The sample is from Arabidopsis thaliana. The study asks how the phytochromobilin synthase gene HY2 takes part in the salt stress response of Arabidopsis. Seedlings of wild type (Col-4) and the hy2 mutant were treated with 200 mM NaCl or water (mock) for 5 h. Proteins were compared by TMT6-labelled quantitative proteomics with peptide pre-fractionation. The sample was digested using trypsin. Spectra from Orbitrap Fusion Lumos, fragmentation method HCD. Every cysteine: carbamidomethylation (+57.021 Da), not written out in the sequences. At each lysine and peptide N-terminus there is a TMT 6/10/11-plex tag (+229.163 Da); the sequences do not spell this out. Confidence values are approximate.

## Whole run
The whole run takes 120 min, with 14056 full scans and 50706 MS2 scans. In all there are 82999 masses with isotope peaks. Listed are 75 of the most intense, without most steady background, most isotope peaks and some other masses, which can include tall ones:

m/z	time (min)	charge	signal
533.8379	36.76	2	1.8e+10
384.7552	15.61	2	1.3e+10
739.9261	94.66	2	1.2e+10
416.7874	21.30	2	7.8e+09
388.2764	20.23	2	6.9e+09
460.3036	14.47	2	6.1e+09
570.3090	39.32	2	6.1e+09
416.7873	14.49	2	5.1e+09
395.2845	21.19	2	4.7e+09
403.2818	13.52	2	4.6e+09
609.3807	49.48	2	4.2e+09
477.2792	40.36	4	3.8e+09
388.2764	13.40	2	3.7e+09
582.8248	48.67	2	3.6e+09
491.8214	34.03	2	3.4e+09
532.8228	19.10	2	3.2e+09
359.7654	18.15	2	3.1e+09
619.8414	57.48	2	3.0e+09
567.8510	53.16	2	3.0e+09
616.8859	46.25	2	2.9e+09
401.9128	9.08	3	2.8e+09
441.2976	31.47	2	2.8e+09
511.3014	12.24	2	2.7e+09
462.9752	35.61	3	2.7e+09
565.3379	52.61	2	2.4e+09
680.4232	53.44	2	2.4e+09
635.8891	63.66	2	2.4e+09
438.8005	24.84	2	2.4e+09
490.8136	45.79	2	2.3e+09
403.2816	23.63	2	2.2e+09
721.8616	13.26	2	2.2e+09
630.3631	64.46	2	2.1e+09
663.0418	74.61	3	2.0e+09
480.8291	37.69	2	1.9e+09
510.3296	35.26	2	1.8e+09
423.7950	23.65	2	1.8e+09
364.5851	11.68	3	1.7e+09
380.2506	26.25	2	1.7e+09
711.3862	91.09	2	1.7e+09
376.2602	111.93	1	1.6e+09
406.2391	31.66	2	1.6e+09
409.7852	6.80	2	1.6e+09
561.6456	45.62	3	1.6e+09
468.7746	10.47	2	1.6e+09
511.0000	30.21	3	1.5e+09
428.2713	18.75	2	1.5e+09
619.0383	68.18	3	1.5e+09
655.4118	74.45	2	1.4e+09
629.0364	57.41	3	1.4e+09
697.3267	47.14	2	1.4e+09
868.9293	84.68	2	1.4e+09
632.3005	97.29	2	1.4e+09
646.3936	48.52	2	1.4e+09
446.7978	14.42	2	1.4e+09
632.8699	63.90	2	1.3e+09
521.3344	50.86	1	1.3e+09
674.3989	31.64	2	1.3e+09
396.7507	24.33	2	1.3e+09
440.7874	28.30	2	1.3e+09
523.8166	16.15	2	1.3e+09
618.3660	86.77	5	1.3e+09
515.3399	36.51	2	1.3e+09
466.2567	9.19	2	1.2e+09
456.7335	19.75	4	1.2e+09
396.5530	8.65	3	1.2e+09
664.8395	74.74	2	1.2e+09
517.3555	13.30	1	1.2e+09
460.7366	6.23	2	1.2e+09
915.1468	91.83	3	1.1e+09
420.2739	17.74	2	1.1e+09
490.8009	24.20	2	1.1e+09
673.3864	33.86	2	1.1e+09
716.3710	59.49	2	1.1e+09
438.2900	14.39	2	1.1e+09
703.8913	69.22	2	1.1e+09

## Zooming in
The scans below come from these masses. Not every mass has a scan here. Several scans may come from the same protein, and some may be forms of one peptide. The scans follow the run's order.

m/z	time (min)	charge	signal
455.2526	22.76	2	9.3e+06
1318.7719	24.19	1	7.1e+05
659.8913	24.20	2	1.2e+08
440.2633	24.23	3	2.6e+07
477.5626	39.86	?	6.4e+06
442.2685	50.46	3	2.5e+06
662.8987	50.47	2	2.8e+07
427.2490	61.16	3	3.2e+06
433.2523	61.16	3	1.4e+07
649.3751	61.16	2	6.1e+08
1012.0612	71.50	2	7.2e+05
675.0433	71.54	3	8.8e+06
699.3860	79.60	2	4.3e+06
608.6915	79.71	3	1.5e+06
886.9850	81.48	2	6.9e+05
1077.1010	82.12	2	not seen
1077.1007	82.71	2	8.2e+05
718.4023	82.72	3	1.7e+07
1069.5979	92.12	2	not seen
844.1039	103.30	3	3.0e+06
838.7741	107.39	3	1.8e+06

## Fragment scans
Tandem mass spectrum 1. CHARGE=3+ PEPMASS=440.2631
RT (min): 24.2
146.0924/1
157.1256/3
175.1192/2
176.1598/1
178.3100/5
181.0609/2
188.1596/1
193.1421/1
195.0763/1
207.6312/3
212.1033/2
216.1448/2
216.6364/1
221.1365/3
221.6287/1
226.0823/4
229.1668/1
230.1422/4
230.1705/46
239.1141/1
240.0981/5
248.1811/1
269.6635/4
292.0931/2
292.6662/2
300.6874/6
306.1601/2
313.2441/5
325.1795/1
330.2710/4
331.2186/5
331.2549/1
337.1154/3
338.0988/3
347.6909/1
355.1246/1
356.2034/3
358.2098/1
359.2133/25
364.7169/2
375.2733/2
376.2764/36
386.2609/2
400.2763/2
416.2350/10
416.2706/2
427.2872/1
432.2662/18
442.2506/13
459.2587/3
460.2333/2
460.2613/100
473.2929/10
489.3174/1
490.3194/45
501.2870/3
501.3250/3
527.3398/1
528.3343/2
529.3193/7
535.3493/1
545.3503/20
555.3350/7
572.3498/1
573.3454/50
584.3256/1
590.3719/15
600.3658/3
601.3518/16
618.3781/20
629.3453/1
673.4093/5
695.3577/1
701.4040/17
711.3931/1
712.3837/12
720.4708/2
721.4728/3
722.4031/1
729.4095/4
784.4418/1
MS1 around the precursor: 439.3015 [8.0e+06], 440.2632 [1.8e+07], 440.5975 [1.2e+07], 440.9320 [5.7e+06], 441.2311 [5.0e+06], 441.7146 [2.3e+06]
Sequences that fit:
- ETLQQNK (prob. 99%)
From: Heat shock protein 90-2 (HSP90-2, P55737) (or a close relative)
Peaks accounted for:
230.17  tag ion
331.22  a1
359.21  b1
376.28  y1
432.27  a2
442.25  b2-H2O
460.26  b2
473.29  y2-NH3
490.32  y2
545.35  a3
555.34  b3-H2O
573.35  b3
600.37  y3-H2O
601.35  y3-NH3
618.38  y3
673.41  a4
701.40  b4
729.41  y4-NH3

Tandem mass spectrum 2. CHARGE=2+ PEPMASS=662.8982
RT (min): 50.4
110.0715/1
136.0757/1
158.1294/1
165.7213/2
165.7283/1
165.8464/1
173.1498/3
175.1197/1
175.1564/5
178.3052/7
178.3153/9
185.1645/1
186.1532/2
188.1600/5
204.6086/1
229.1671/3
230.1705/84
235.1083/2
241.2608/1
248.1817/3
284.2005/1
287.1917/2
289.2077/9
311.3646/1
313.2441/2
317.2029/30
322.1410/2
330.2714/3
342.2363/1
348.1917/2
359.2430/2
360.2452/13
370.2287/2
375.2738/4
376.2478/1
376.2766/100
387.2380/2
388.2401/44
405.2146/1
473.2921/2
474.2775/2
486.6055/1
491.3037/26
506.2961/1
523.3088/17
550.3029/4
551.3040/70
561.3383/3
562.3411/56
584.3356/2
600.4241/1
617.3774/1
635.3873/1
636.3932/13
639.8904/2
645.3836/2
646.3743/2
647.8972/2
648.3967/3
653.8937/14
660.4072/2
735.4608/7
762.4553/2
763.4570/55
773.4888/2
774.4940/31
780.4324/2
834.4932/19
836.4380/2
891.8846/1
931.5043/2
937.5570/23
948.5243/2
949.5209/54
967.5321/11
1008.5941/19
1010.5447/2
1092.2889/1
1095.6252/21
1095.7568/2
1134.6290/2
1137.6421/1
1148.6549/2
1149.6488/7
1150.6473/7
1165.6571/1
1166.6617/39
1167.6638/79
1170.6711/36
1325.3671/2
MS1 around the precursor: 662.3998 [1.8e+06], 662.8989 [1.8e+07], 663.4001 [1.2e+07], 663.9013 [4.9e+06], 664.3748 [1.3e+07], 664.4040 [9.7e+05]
Sequences that fit:
- SAYLVADK (prob. 98%)
From: Heat shock protein 90-2 (HSP90-2, P55737) (or a close relative)
Peaks accounted for:
136.08  Y immonium
230.17  tag ion
235.11  internal AY
289.21  a1
317.20  b1
348.19  internal AYL
360.25  a2
370.23  b2-H2O
376.28  y1
388.24  b2
473.29  y2-H2O
474.28  y2-NH3
491.30  y2
523.31  a3
551.30  b3
562.34  y3
646.37  b4-H2O
653.89  p-H2O^2
735.46  a5
763.46  b5
774.49  y5
834.49  b6
931.50  b7-H2O
937.56  y6
949.52  b7
1008.59  y7

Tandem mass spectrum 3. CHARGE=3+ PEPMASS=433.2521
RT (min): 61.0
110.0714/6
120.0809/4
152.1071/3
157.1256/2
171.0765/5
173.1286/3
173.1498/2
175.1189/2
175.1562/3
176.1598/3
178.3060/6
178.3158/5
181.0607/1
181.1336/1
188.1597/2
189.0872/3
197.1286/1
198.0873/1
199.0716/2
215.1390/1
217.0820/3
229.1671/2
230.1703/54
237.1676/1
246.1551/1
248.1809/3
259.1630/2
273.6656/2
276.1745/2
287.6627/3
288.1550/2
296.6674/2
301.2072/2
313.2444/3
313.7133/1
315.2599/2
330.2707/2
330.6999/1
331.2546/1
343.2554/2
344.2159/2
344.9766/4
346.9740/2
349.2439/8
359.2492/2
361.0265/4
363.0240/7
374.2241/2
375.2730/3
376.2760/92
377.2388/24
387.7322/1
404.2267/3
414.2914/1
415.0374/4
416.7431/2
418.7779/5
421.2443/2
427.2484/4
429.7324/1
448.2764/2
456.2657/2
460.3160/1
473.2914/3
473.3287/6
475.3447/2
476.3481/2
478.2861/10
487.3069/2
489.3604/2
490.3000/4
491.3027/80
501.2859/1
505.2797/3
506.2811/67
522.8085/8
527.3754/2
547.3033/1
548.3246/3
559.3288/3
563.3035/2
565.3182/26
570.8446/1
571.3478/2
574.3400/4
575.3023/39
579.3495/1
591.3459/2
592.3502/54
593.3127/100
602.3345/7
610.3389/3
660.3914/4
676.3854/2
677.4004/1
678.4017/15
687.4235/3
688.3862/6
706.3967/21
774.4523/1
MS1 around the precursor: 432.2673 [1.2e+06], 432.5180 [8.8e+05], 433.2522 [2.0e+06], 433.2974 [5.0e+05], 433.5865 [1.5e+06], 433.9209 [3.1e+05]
Sequences that fit:
- FESLTDK (prob. 98%)
From: Heat shock protein 90-2 (HSP90-2, P55737) (or a close relative)
Peaks accounted for:
120.08  F immonium
189.09  internal ES-CO
197.13  internal LT-H2O
199.07  internal ES-H2O
215.14  internal LT
217.08  internal ES
230.17  tag ion
246.16  y2^2
344.22  y4-H2O^2
349.24  a1
359.25  y1-NH3
376.28  y1
377.24  b1
387.73  y5-H2O^2
427.25  p-H2O^3
473.29  y2-H2O
478.29  a2
491.30  y2
506.28  b2
565.32  a3
574.34  y3-H2O
575.30  b3-H2O
592.35  y3
593.31  b3
678.40  a4
687.42  y4-H2O
688.39  b4-H2O
706.40  b4
774.45  y5-H2O

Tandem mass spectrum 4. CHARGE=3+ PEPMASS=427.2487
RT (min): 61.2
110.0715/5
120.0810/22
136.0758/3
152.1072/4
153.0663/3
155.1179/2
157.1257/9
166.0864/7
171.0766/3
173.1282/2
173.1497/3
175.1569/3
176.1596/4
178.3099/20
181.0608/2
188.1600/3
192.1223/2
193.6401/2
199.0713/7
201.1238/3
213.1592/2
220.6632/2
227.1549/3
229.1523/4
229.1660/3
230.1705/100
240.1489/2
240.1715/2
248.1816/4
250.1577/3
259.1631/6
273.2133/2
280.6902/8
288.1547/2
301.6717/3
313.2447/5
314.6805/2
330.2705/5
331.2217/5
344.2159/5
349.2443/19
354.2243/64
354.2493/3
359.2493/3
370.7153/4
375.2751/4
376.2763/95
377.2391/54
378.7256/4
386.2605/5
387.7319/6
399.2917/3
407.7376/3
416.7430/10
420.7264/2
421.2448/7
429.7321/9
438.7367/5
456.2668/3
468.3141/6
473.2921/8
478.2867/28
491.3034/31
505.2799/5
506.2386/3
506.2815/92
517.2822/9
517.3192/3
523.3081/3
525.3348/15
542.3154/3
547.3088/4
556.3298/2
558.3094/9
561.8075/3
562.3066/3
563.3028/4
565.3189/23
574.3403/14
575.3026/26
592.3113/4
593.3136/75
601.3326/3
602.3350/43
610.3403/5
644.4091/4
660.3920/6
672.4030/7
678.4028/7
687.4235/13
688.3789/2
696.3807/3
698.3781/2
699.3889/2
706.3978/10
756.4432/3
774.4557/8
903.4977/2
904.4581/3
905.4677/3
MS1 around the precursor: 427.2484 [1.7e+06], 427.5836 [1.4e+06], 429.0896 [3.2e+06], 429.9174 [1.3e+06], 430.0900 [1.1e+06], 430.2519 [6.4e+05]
Compared with scan 3, this peptide measures about 18.01 Da lighter. Recurring here: that scan's b1, b2, b3, b4, y1 and y2. Moved by the same mass: that scan's y3 to 574.34.
Sequences that fit:
- FESLT(-h2o)DK (prob. 70%)
- FESLTD(-h2o)K (prob. 15%)
From: Heat shock protein 90-2 (HSP90-2, P55737) (or a close relative)
Peaks accounted for, assuming the first:
120.08  F immonium
171.08  internal T(-h2o)D-CO
173.13  internal SL-CO
181.06  internal T(-h2o)D-H2O
199.07  internal T(-h2o)D
201.12  internal SL
230.17  tag ion
344.22  y4^2
349.24  a1
359.25  y1-NH3
376.28  y1
377.24  b1
378.73  y5-H2O^2
387.73  y5^2
421.24  p-H2O^3
473.29  y2-H2O
478.29  a2
491.30  y2
506.28  b2
556.33  y3-H2O
565.32  a3
574.34  y3
575.30  b3-H2O
593.31  b3
678.40  a4
687.42  y4
706.40  b4
756.44  y5-H2O
774.46  y5
903.50  y6
904.46  b6

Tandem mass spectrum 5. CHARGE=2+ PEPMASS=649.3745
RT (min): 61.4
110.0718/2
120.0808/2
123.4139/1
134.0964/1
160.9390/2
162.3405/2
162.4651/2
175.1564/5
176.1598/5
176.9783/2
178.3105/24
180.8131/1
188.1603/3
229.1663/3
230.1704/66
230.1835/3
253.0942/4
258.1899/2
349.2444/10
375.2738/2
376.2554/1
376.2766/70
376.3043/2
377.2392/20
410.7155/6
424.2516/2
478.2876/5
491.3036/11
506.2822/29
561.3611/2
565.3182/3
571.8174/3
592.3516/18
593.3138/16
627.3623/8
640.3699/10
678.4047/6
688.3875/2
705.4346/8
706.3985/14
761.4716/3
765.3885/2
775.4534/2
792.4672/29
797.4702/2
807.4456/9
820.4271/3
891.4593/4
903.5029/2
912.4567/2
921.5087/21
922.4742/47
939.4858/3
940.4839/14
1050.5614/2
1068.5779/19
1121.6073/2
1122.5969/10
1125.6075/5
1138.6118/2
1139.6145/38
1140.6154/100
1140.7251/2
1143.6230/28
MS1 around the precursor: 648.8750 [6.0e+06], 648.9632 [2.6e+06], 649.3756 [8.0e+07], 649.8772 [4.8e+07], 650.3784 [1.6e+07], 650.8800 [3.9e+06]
Same neutral mass as scan 3, in a different charge state and at about the same time. The peaks in common include scan 3's b1, b2, b3, b4, y1, y2 and y3.
Sequences that fit:
- FESLTDK (prob. 99%)
From: Heat shock protein 90-2 (HSP90-2, P55737) (or a close relative)
Peaks accounted for:
120.08  F immonium
230.17  tag ion
349.24  a1
376.28  y1
377.24  b1
478.29  a2
491.30  y2
506.28  b2
565.32  a3
592.35  y3
593.31  b3
640.37  p-H2O^2
678.40  a4
688.39  b4-H2O
705.43  y4
706.40  b4
792.47  y5
807.45  b5
903.50  y6-H2O
921.51  y6
922.47  b6

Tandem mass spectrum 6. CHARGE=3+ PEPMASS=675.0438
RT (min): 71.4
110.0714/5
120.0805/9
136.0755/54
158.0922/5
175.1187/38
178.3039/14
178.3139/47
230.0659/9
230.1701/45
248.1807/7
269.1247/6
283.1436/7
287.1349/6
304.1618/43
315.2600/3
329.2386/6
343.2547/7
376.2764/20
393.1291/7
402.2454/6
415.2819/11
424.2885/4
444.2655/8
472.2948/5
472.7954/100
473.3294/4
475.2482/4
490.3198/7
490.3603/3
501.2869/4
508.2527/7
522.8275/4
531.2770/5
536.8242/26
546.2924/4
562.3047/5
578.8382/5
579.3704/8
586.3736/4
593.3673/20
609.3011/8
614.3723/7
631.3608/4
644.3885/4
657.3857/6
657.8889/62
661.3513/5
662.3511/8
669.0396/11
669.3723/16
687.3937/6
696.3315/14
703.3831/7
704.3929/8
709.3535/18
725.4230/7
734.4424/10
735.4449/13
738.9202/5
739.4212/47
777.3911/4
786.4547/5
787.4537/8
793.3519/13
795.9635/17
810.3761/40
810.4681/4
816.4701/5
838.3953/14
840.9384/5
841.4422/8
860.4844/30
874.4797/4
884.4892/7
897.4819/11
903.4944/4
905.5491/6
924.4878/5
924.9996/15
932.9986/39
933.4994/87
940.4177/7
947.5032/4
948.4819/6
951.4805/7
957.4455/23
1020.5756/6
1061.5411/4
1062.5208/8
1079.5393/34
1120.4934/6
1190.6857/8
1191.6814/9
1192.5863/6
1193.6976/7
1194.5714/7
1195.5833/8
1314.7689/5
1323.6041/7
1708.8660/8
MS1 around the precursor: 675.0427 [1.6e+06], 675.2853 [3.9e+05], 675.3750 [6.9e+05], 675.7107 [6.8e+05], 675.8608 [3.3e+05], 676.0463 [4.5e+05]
Sequences that fit:
- LKEDQLEYLEER (prob. 99%)
From: Heat shock protein 90-2 (HSP90-2, P55737)
Peaks accounted for:
136.08  Y immonium
158.09  y1-NH3
175.12  y1
230.17  tag ion
287.13  y2-NH3
304.16  y2
315.26  a1
343.25  b1
415.28  b3^2
472.80  b4^2
536.82  b5^2
546.29  y4
593.37  b6^2
657.89  b7^2
669.04  p-H2O^3
669.37  p-NH3^3
709.35  y5
739.42  b8^2
787.45  b9-NH3^2
795.96  b9^2
838.40  y6
840.94  y11^2
841.44  y11^2 iso1
860.48  b10^2
925.00  b11^2
951.48  y7
1062.52  y8-NH3
1079.54  y8
1194.57  y9
1195.58  y9 iso1
1314.77  b7
1323.60  y10

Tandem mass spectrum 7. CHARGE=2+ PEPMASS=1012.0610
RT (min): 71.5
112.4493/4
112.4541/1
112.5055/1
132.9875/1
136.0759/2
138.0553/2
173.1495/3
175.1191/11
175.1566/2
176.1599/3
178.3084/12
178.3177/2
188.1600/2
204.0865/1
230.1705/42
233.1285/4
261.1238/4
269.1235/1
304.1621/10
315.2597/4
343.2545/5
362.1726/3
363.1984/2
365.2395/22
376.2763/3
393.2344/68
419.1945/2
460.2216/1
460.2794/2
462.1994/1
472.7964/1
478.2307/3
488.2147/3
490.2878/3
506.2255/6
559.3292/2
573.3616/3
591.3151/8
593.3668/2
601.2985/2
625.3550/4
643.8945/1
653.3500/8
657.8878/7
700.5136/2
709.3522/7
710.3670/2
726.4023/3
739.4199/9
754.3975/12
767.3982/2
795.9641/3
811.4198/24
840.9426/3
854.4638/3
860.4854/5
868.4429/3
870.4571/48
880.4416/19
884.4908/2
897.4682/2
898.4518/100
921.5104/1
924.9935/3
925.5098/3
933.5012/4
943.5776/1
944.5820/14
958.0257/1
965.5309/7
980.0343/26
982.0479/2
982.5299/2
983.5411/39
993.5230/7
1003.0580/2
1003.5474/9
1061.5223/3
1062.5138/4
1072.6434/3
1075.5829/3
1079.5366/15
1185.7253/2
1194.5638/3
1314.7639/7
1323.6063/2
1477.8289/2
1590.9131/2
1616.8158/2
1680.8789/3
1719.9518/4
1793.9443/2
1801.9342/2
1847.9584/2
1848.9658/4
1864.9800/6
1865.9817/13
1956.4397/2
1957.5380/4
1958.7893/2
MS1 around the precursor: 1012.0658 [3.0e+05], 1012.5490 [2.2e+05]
Same neutral mass as scan 6, at another charge and at about the same time. Recurring here: that scan's b10^2, y1, y2, y5, y8, y9, y10 and y11^2.
Sequences that fit:
- LKEDQLEYLEER (prob. 99%)
From: Heat shock protein 90-2 (HSP90-2, P55737)
Peaks accounted for:
136.08  Y immonium
175.12  y1
230.17  tag ion
304.16  y2
315.26  a1
343.25  b1
593.37  b6^2
657.89  b7^2
700.51  b2
709.35  y5
739.42  b8^2
795.96  b9^2
840.94  y11^2
860.49  b10^2
944.58  b4
1003.06  p-H2O^2
1003.55  p-NH3^2
1061.52  y8-H2O
1062.51  y8-NH3
1072.64  b5
1079.54  y8
1185.73  b6
1194.56  y9
1314.76  b7
1323.61  y10
1477.83  b8
1590.91  b9
1680.88  y11
1719.95  b10

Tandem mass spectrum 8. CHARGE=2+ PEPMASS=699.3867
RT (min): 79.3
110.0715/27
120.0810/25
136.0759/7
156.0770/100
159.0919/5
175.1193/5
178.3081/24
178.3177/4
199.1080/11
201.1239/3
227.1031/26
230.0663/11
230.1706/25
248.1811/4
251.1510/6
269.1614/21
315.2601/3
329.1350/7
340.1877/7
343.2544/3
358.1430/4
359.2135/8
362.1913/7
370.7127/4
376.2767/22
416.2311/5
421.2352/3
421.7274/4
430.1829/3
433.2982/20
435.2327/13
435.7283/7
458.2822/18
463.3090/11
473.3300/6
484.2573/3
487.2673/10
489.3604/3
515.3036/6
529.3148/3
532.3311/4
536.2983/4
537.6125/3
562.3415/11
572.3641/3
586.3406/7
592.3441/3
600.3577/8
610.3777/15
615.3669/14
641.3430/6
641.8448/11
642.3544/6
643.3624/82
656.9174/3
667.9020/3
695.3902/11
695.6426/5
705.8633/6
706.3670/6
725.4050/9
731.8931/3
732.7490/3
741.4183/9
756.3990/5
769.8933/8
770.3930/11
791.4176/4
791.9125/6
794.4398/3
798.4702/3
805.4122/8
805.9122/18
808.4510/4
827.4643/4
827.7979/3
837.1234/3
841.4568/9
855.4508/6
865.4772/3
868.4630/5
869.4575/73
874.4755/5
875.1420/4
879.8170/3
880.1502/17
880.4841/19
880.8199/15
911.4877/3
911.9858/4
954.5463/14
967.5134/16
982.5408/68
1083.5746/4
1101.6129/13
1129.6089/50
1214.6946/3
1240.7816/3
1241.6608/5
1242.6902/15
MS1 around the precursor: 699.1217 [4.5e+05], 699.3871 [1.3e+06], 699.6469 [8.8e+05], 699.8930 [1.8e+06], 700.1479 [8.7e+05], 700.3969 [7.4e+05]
Sequences that fit:
- LDGQPELFIH (prob. 99%)
From: Heat shock protein 90-2 (HSP90-2, P55737) (or a close relative)
Peaks accounted for:
110.07  H immonium
120.08  F immonium
156.08  y1
199.11  internal PE-CO
227.10  internal PE
230.17  tag ion
251.15  y2-H2O
269.16  y2
315.26  a1
340.19  internal PEL
343.25  b1
416.23  y3
458.28  b2
515.30  b3
529.31  y4
615.37  a4
643.36  b4
869.46  b6
954.55  a7
982.54  b7
1101.61  a8
1129.61  b8
1214.69  a9
1242.69  b9

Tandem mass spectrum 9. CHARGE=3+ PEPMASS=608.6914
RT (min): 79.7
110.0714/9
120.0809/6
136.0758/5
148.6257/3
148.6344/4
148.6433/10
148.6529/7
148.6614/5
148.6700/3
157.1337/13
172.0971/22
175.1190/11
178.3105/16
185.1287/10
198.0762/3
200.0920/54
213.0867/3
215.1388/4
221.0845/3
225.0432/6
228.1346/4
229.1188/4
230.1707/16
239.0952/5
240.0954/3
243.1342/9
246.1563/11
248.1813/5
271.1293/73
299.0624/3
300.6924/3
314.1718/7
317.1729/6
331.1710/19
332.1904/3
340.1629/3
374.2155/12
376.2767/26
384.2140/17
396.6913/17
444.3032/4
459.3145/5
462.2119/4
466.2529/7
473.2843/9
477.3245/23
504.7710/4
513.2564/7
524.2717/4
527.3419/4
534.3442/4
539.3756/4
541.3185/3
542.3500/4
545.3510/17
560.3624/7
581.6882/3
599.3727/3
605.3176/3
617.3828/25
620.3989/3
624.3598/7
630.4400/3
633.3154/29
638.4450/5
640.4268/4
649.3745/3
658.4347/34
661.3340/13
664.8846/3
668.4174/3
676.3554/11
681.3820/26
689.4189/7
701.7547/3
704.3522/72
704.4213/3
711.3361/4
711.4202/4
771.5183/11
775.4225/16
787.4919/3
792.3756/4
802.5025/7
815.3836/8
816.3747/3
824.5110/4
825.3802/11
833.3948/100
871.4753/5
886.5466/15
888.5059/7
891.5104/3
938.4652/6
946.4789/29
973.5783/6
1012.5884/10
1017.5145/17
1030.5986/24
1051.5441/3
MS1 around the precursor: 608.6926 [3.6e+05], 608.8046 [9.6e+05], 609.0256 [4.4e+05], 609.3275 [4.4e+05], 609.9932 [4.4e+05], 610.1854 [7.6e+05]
Sequences that fit:
- TLTIIDSGIGM(ox)TK (prob. 99%)
From: Heat shock protein 90-2 (HSP90-2, P55737) (or a close relative)
Peaks accounted for:
230.17  tag ion
332.19  y4-H2O^2
376.28  y1
444.30  b2
459.31  y2-H2O
477.32  y2
527.34  b3-H2O
545.35  b3
560.36  y3-CH4SO
617.38  y4-CH4SO
624.36  y3
630.44  a4
640.43  b4-H2O
658.43  b4
681.38  y4
771.52  b5
787.49  y6-CH4SO
886.55  b6
973.58  b7
1012.59  b8-H2O
1030.60  b8

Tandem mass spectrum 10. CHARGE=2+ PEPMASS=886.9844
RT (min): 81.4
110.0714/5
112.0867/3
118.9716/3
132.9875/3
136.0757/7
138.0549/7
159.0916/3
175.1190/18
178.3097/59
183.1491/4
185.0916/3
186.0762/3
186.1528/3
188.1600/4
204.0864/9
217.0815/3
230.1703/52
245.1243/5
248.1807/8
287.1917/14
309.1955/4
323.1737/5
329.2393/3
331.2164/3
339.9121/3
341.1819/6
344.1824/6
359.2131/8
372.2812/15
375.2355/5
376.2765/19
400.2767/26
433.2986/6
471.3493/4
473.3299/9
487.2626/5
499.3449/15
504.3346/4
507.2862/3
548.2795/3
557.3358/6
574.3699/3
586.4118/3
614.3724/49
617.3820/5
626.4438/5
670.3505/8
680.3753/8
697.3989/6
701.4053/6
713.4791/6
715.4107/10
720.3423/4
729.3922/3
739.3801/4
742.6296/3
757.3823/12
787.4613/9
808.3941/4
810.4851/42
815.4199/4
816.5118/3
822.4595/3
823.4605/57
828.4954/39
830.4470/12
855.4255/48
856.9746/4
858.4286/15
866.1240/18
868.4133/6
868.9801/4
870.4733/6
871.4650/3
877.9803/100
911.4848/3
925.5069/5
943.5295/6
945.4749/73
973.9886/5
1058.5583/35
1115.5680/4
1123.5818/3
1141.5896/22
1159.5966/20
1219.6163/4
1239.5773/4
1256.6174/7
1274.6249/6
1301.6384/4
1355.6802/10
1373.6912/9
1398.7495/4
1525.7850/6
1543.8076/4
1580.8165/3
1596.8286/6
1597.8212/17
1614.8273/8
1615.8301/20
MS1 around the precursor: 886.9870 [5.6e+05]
Sequences that fit:
- GIVDSEDLP(ox)LNISR (prob. 70%)
From: Heat shock protein 90-2 (HSP90-2, P55737) (or a close relative), if the peptide is right
Peaks accounted for:
112.09  R-NH3 immonium
175.12  y1
217.08  internal SE
230.17  tag ion
245.12  y2-NH3
287.19  b1
341.18  internal P(ox)LN
372.28  a2
375.24  y3
400.28  b2
471.35  a3
499.34  b3
614.37  b4
697.40  y6-H2O
701.41  b5
715.41  y6
810.49  y7-H2O
828.50  y7
830.45  b6
877.98  p-H2O^2
925.51  y8-H2O
943.53  y8
945.47  b7
1058.56  b8
1141.59  y10-H2O
1159.60  y10
1256.62  y11-H2O
1274.62  y11
1355.68  y12-H2O
1373.69  y12

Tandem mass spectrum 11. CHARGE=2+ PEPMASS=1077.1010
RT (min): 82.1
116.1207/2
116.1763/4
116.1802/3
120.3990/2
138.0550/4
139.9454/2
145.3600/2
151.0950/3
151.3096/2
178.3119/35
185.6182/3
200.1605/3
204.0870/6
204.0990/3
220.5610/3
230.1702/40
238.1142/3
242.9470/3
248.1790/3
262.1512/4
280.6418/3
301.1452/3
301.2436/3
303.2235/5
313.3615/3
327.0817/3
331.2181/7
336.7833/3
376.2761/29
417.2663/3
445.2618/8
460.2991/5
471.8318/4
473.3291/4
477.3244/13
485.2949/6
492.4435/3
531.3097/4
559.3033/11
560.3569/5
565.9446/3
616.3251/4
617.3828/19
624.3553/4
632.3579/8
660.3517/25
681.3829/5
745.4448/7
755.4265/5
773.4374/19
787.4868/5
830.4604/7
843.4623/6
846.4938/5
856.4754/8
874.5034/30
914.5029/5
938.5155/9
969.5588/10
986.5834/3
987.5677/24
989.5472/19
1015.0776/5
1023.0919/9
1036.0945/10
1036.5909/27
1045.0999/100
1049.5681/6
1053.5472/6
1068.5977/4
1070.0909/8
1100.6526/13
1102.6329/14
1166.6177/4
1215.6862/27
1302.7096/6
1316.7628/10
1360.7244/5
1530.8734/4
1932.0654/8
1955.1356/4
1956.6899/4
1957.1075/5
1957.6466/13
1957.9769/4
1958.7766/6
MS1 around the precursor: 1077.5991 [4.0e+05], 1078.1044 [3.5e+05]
Relative to scan 9, the neutral mass is about 329.14 Da heavier. Shared peaks include that scan's y1, y2, y3 and y4. Shifted by that mass: that scan's b2 to 773.44 (b5 here), b4 to 987.57 (b7 here), b5 to 1100.65 (b8 here), b6 to 1215.69 (b9 here), b7 to 1302.71 (b10 here).
Sequences that fit:
- TNNTLTIIDSGIGM(ox)TK (prob. 99%)
From: Heat shock protein 90-2 (HSP90-2, P55737) (or a close relative)
Peaks accounted for:
230.17  tag ion
303.22  a1
331.22  b1
376.28  y1
417.27  a2
445.26  b2
460.30  y2-NH3
477.32  y2
531.31  a3
559.30  b3
560.36  y3-CH4SO
617.38  y4-CH4SO
624.36  y3
632.36  a4
660.35  b4
681.38  y4
745.44  a5
755.43  b5-H2O
773.44  b5
787.49  y6-CH4SO
856.48  b6-H2O
938.52  y7
969.56  b7-H2O
987.57  b7
989.55  y8-CH4SO
1045.10  p-CH4SO^2
1053.55  y8
1100.65  b8
1102.63  y9-CH4SO
1215.69  b9
1302.71  b10
1316.76  y11-CH4SO

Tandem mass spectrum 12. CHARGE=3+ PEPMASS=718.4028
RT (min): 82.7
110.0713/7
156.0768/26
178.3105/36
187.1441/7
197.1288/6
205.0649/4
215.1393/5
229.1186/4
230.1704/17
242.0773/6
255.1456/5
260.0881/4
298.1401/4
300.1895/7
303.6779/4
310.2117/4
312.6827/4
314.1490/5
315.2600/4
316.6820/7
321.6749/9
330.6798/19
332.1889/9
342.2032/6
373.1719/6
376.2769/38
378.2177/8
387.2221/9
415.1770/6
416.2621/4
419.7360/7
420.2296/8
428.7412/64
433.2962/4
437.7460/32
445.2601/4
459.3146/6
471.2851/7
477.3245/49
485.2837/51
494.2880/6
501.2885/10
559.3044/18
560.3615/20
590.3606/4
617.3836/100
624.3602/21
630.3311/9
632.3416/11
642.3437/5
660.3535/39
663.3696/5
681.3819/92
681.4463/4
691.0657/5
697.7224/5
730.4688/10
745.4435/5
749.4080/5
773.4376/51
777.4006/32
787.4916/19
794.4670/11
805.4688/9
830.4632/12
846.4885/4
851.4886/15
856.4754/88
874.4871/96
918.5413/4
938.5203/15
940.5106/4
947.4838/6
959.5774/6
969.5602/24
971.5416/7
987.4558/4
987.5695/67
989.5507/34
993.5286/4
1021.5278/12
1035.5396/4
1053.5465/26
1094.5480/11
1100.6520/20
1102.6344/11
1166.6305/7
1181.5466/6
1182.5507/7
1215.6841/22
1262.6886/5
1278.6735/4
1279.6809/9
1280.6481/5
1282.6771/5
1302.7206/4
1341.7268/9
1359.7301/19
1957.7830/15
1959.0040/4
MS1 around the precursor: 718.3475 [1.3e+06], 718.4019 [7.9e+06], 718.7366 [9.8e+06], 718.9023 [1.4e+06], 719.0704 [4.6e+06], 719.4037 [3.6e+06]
Same neutral mass as scan 11, in a different charge state. Recurring here: scan 11's b9, b10, y1, y2, y3, y4, y7 and y8.
Sequences that fit:
- TNNTLTIIDSGIGM(ox)TK (prob. 99%)
From: Heat shock protein 90-2 (HSP90-2, P55737) (or a close relative)
Peaks accounted for:
187.14  internal TL-CO
197.13  internal TL-H2O
205.06  internal GM(ox)
215.14  internal TL
229.12  internal ID
230.17  tag ion
242.08  internal DSG-H2O
260.09  internal DSG
303.68  y3-H2O^2
312.68  y3^2
332.19  y4-H2O^2
342.20  internal IID
373.17  internal IDSG
376.28  y1
445.26  b2
459.31  y2-H2O
477.32  y2
559.30  b3
560.36  y3-CH4SO
617.38  y4-CH4SO
624.36  y3
642.34  b4-H2O
660.35  b4
663.37  y4-H2O
681.38  y4
730.47  y5-CH4SO
745.44  a5
773.44  b5
787.49  y6-CH4SO
794.47  y5
846.49  a6
851.49  y6
856.48  b6-H2O
874.49  b6
938.52  y7
959.58  a7
969.56  b7-H2O
987.57  b7
989.55  y8-CH4SO
1035.54  y8-H2O
1053.55  y8
1100.65  b8
1102.63  y9-CH4SO
1166.63  y9
1215.68  b9
1262.69  y10-NH3
1302.72  b10
1341.73  b11-H2O
1359.73  b11

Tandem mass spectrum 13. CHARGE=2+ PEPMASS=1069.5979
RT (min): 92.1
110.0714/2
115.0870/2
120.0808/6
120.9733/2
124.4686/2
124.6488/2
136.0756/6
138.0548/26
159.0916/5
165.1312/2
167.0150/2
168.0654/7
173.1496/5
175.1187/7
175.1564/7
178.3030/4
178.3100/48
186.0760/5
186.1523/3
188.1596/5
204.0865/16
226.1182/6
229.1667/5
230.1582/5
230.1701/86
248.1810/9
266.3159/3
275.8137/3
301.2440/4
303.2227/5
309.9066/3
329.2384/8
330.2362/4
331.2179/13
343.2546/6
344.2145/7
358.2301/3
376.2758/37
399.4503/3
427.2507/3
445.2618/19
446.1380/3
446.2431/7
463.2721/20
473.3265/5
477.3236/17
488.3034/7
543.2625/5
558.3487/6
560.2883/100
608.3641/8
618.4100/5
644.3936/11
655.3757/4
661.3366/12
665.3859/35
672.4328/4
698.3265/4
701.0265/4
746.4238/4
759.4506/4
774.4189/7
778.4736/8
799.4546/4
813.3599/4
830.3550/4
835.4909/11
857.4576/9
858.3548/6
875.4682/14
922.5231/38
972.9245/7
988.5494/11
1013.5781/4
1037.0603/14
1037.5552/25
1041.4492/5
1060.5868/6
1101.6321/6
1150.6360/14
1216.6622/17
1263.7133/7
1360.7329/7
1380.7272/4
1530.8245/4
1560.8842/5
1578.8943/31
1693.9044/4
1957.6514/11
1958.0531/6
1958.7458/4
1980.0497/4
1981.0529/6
Against scan 12, the neutral mass is about 15.01 Da lighter. Recurring here: scan 12's b2, y1 and y2.
Sequences that fit:
- TNN(deam)TLTIIDSGIGMTK (prob. 98%)
From: Heat shock protein 90-2 (HSP90-2, P55737) (or a close relative)
Peaks accounted for:
230.17  tag ion
303.22  a1
331.22  b1
376.28  y1
427.25  b2-H2O
445.26  b2
477.32  y2
543.26  b3-NH3
560.29  b3
608.36  y3
661.34  b4
665.39  y4
746.42  a5
774.42  b5
778.47  y5
835.49  y6
857.46  b6-H2O
875.47  b6
922.52  y7
988.55  b7
1037.56  y8
1060.59  p-H2O^2
1101.63  b8
1150.64  y9
1216.66  b9
1263.71  y10
1530.82  b13
1560.88  y13-H2O
1578.89  y13

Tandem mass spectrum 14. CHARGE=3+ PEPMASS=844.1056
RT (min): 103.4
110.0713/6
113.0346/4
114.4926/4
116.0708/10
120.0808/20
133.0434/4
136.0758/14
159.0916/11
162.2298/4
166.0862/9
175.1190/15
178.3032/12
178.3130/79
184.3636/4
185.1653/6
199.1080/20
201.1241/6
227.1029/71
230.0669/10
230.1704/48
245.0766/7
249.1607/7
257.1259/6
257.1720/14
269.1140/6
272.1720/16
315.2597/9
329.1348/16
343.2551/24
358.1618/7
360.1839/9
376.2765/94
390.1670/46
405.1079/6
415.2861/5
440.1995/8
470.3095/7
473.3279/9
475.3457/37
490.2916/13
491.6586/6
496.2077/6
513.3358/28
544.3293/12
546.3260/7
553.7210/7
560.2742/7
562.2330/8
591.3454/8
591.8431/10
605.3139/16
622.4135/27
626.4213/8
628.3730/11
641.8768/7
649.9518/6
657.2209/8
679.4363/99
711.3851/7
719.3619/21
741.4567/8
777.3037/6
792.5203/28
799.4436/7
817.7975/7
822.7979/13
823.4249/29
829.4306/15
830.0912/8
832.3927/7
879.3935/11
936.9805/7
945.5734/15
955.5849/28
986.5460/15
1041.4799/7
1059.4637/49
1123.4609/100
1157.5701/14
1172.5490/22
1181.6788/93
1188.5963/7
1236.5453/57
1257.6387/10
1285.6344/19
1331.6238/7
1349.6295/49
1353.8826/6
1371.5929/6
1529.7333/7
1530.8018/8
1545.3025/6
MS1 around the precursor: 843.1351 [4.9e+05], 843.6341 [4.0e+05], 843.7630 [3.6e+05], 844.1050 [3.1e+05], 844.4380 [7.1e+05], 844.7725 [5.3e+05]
Sequences that fit:
- IM(ox)DNCEDIIPEYLGFVK (prob. 99%)
From: Heat shock protein 90-2 (HSP90-2, P55737) (or a close relative)
Peaks accounted for:
120.08  F immonium
133.04  C(cam) immonium
136.08  Y immonium
199.11  internal PE-CO
227.10  internal PE
230.17  tag ion
245.08  internal ED
315.26  a1
343.26  b1
358.16  internal EDI
376.28  y1
390.17  internal PEY
405.11  internal CED
475.35  y2
490.29  b2
560.27  internal PEYLG
591.35  y8^2
591.84  y8^2 iso1
605.31  b3
622.41  y3
679.44  y4
719.36  b4
792.52  y5
879.39  b5
955.58  y6
1059.46  b7-CH4SO
1123.46  b7
1172.55  b8-CH4SO
1181.68  y8
1236.55  b8
1285.63  b9-CH4SO
1331.62  b9-H2O
1349.63  b9

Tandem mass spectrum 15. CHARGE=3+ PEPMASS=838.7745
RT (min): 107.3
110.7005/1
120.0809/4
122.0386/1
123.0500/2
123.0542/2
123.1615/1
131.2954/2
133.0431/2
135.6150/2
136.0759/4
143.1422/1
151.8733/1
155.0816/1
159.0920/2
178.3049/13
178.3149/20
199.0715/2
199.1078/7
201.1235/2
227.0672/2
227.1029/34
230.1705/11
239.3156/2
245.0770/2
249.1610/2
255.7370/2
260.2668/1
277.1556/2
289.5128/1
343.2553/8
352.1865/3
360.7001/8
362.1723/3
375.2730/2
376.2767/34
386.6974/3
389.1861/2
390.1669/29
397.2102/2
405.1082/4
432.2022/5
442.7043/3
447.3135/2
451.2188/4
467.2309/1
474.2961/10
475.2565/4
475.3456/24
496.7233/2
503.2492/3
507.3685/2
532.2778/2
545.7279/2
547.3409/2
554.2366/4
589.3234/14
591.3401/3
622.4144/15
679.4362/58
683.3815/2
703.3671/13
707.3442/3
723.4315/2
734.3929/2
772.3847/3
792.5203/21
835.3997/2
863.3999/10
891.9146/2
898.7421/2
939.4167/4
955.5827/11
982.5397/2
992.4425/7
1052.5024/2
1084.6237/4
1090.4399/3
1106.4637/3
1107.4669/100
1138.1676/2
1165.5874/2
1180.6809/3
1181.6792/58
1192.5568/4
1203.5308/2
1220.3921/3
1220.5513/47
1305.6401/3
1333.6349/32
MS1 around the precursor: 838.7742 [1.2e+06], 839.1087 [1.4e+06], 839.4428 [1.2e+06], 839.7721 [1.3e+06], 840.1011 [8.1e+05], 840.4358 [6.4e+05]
Relative to scan 14, this peptide measures about 15.99 Da lighter. The peaks in common include that scan's y1, y2, y3, y4, y5, y6, y8 and y8^2. Moved by the same mass: scan 14's b2 to 474.30, b3 to 589.32, b4 to 703.37, b5 to 863.40, b7 to 1107.47.
Sequences that fit:
- IMDNCEDIIPEYLGFVK (prob. 99%)
From: Heat shock protein 90-2 (HSP90-2, P55737) (or a close relative)
Peaks accounted for:
120.08  F immonium
133.04  C(cam) immonium
136.08  Y immonium
199.11  internal PE-CO
227.07  internal ED-H2O
227.10  internal PE
230.17  tag ion
245.08  internal ED
249.16  internal YL-CO
277.16  internal YL
343.26  b1
376.28  y1
390.17  internal PEY
405.11  internal CED
474.30  b2
475.35  y2
503.25  internal IPEY
589.32  b3
591.34  y8^2
622.41  y3
679.44  y4
703.37  b4
707.34  internal PEYLGF
792.52  y5
835.40  a5
863.40  b5
955.58  y6
992.44  b6
1084.62  y7
1090.44  b7-NH3
1107.47  b7
1181.68  y8
1192.56  a8
1203.53  b8-NH3
1220.55  b8
1305.64  a9
1333.63  b9

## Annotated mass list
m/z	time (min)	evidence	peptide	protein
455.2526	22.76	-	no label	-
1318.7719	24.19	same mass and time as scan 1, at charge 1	ETLQQNK	HSP90-2 (or a close relative)
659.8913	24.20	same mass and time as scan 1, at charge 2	ETLQQNK	HSP90-2 (or a close relative)
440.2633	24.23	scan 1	ETLQQNK	HSP90-2 (or a close relative)
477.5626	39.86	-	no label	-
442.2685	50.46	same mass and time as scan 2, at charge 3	SAYLVADK	HSP90-2 (or a close relative)
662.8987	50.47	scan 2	SAYLVADK	HSP90-2 (or a close relative)
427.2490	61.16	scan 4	FESLT(-h2o)DK (site uncertain)	HSP90-2 (or a close relative)
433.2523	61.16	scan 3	FESLTDK	HSP90-2 (or a close relative)
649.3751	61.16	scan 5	FESLTDK	HSP90-2 (or a close relative)
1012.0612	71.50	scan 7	LKEDQLEYLEER	HSP90-2
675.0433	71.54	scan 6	LKEDQLEYLEER	HSP90-2
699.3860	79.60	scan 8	LDGQPELFIH	HSP90-2 (or a close relative)
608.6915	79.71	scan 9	TLTIIDSGIGM(ox)TK	HSP90-2 (or a close relative)
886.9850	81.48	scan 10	GIVDSEDLP(ox)LNISR (uncertain)	HSP90-2 (or a close relative), if the peptide is right
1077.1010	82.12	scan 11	TNNTLTIIDSGIGM(ox)TK	HSP90-2 (or a close relative)
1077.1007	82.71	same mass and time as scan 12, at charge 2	TNNTLTIIDSGIGM(ox)TK	HSP90-2 (or a close relative)
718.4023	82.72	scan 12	TNNTLTIIDSGIGM(ox)TK	HSP90-2 (or a close relative)
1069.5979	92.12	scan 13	TNN(deam)TLTIIDSGIGMTK	HSP90-2 (or a close relative)
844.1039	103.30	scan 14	IM(ox)DNCEDIIPEYLGFVK	HSP90-2 (or a close relative)
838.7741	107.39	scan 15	IMDNCEDIIPEYLGFVK	HSP90-2 (or a close relative)

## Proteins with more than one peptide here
- Scans 1, 2, 3, 4, 5, 6, 7, 8, 9, 11, 12, 13, 14 and 15: 8 peptides of Heat shock protein 90-2 (HSP90-2, P55737). These scans cover residues 48-54, 57-66, 72-87, 127-134, 178-189, 341-357 and 372-378 of its 699 residues. 7 of the peptides could also come from a close relative. Scan 10 may belong here too.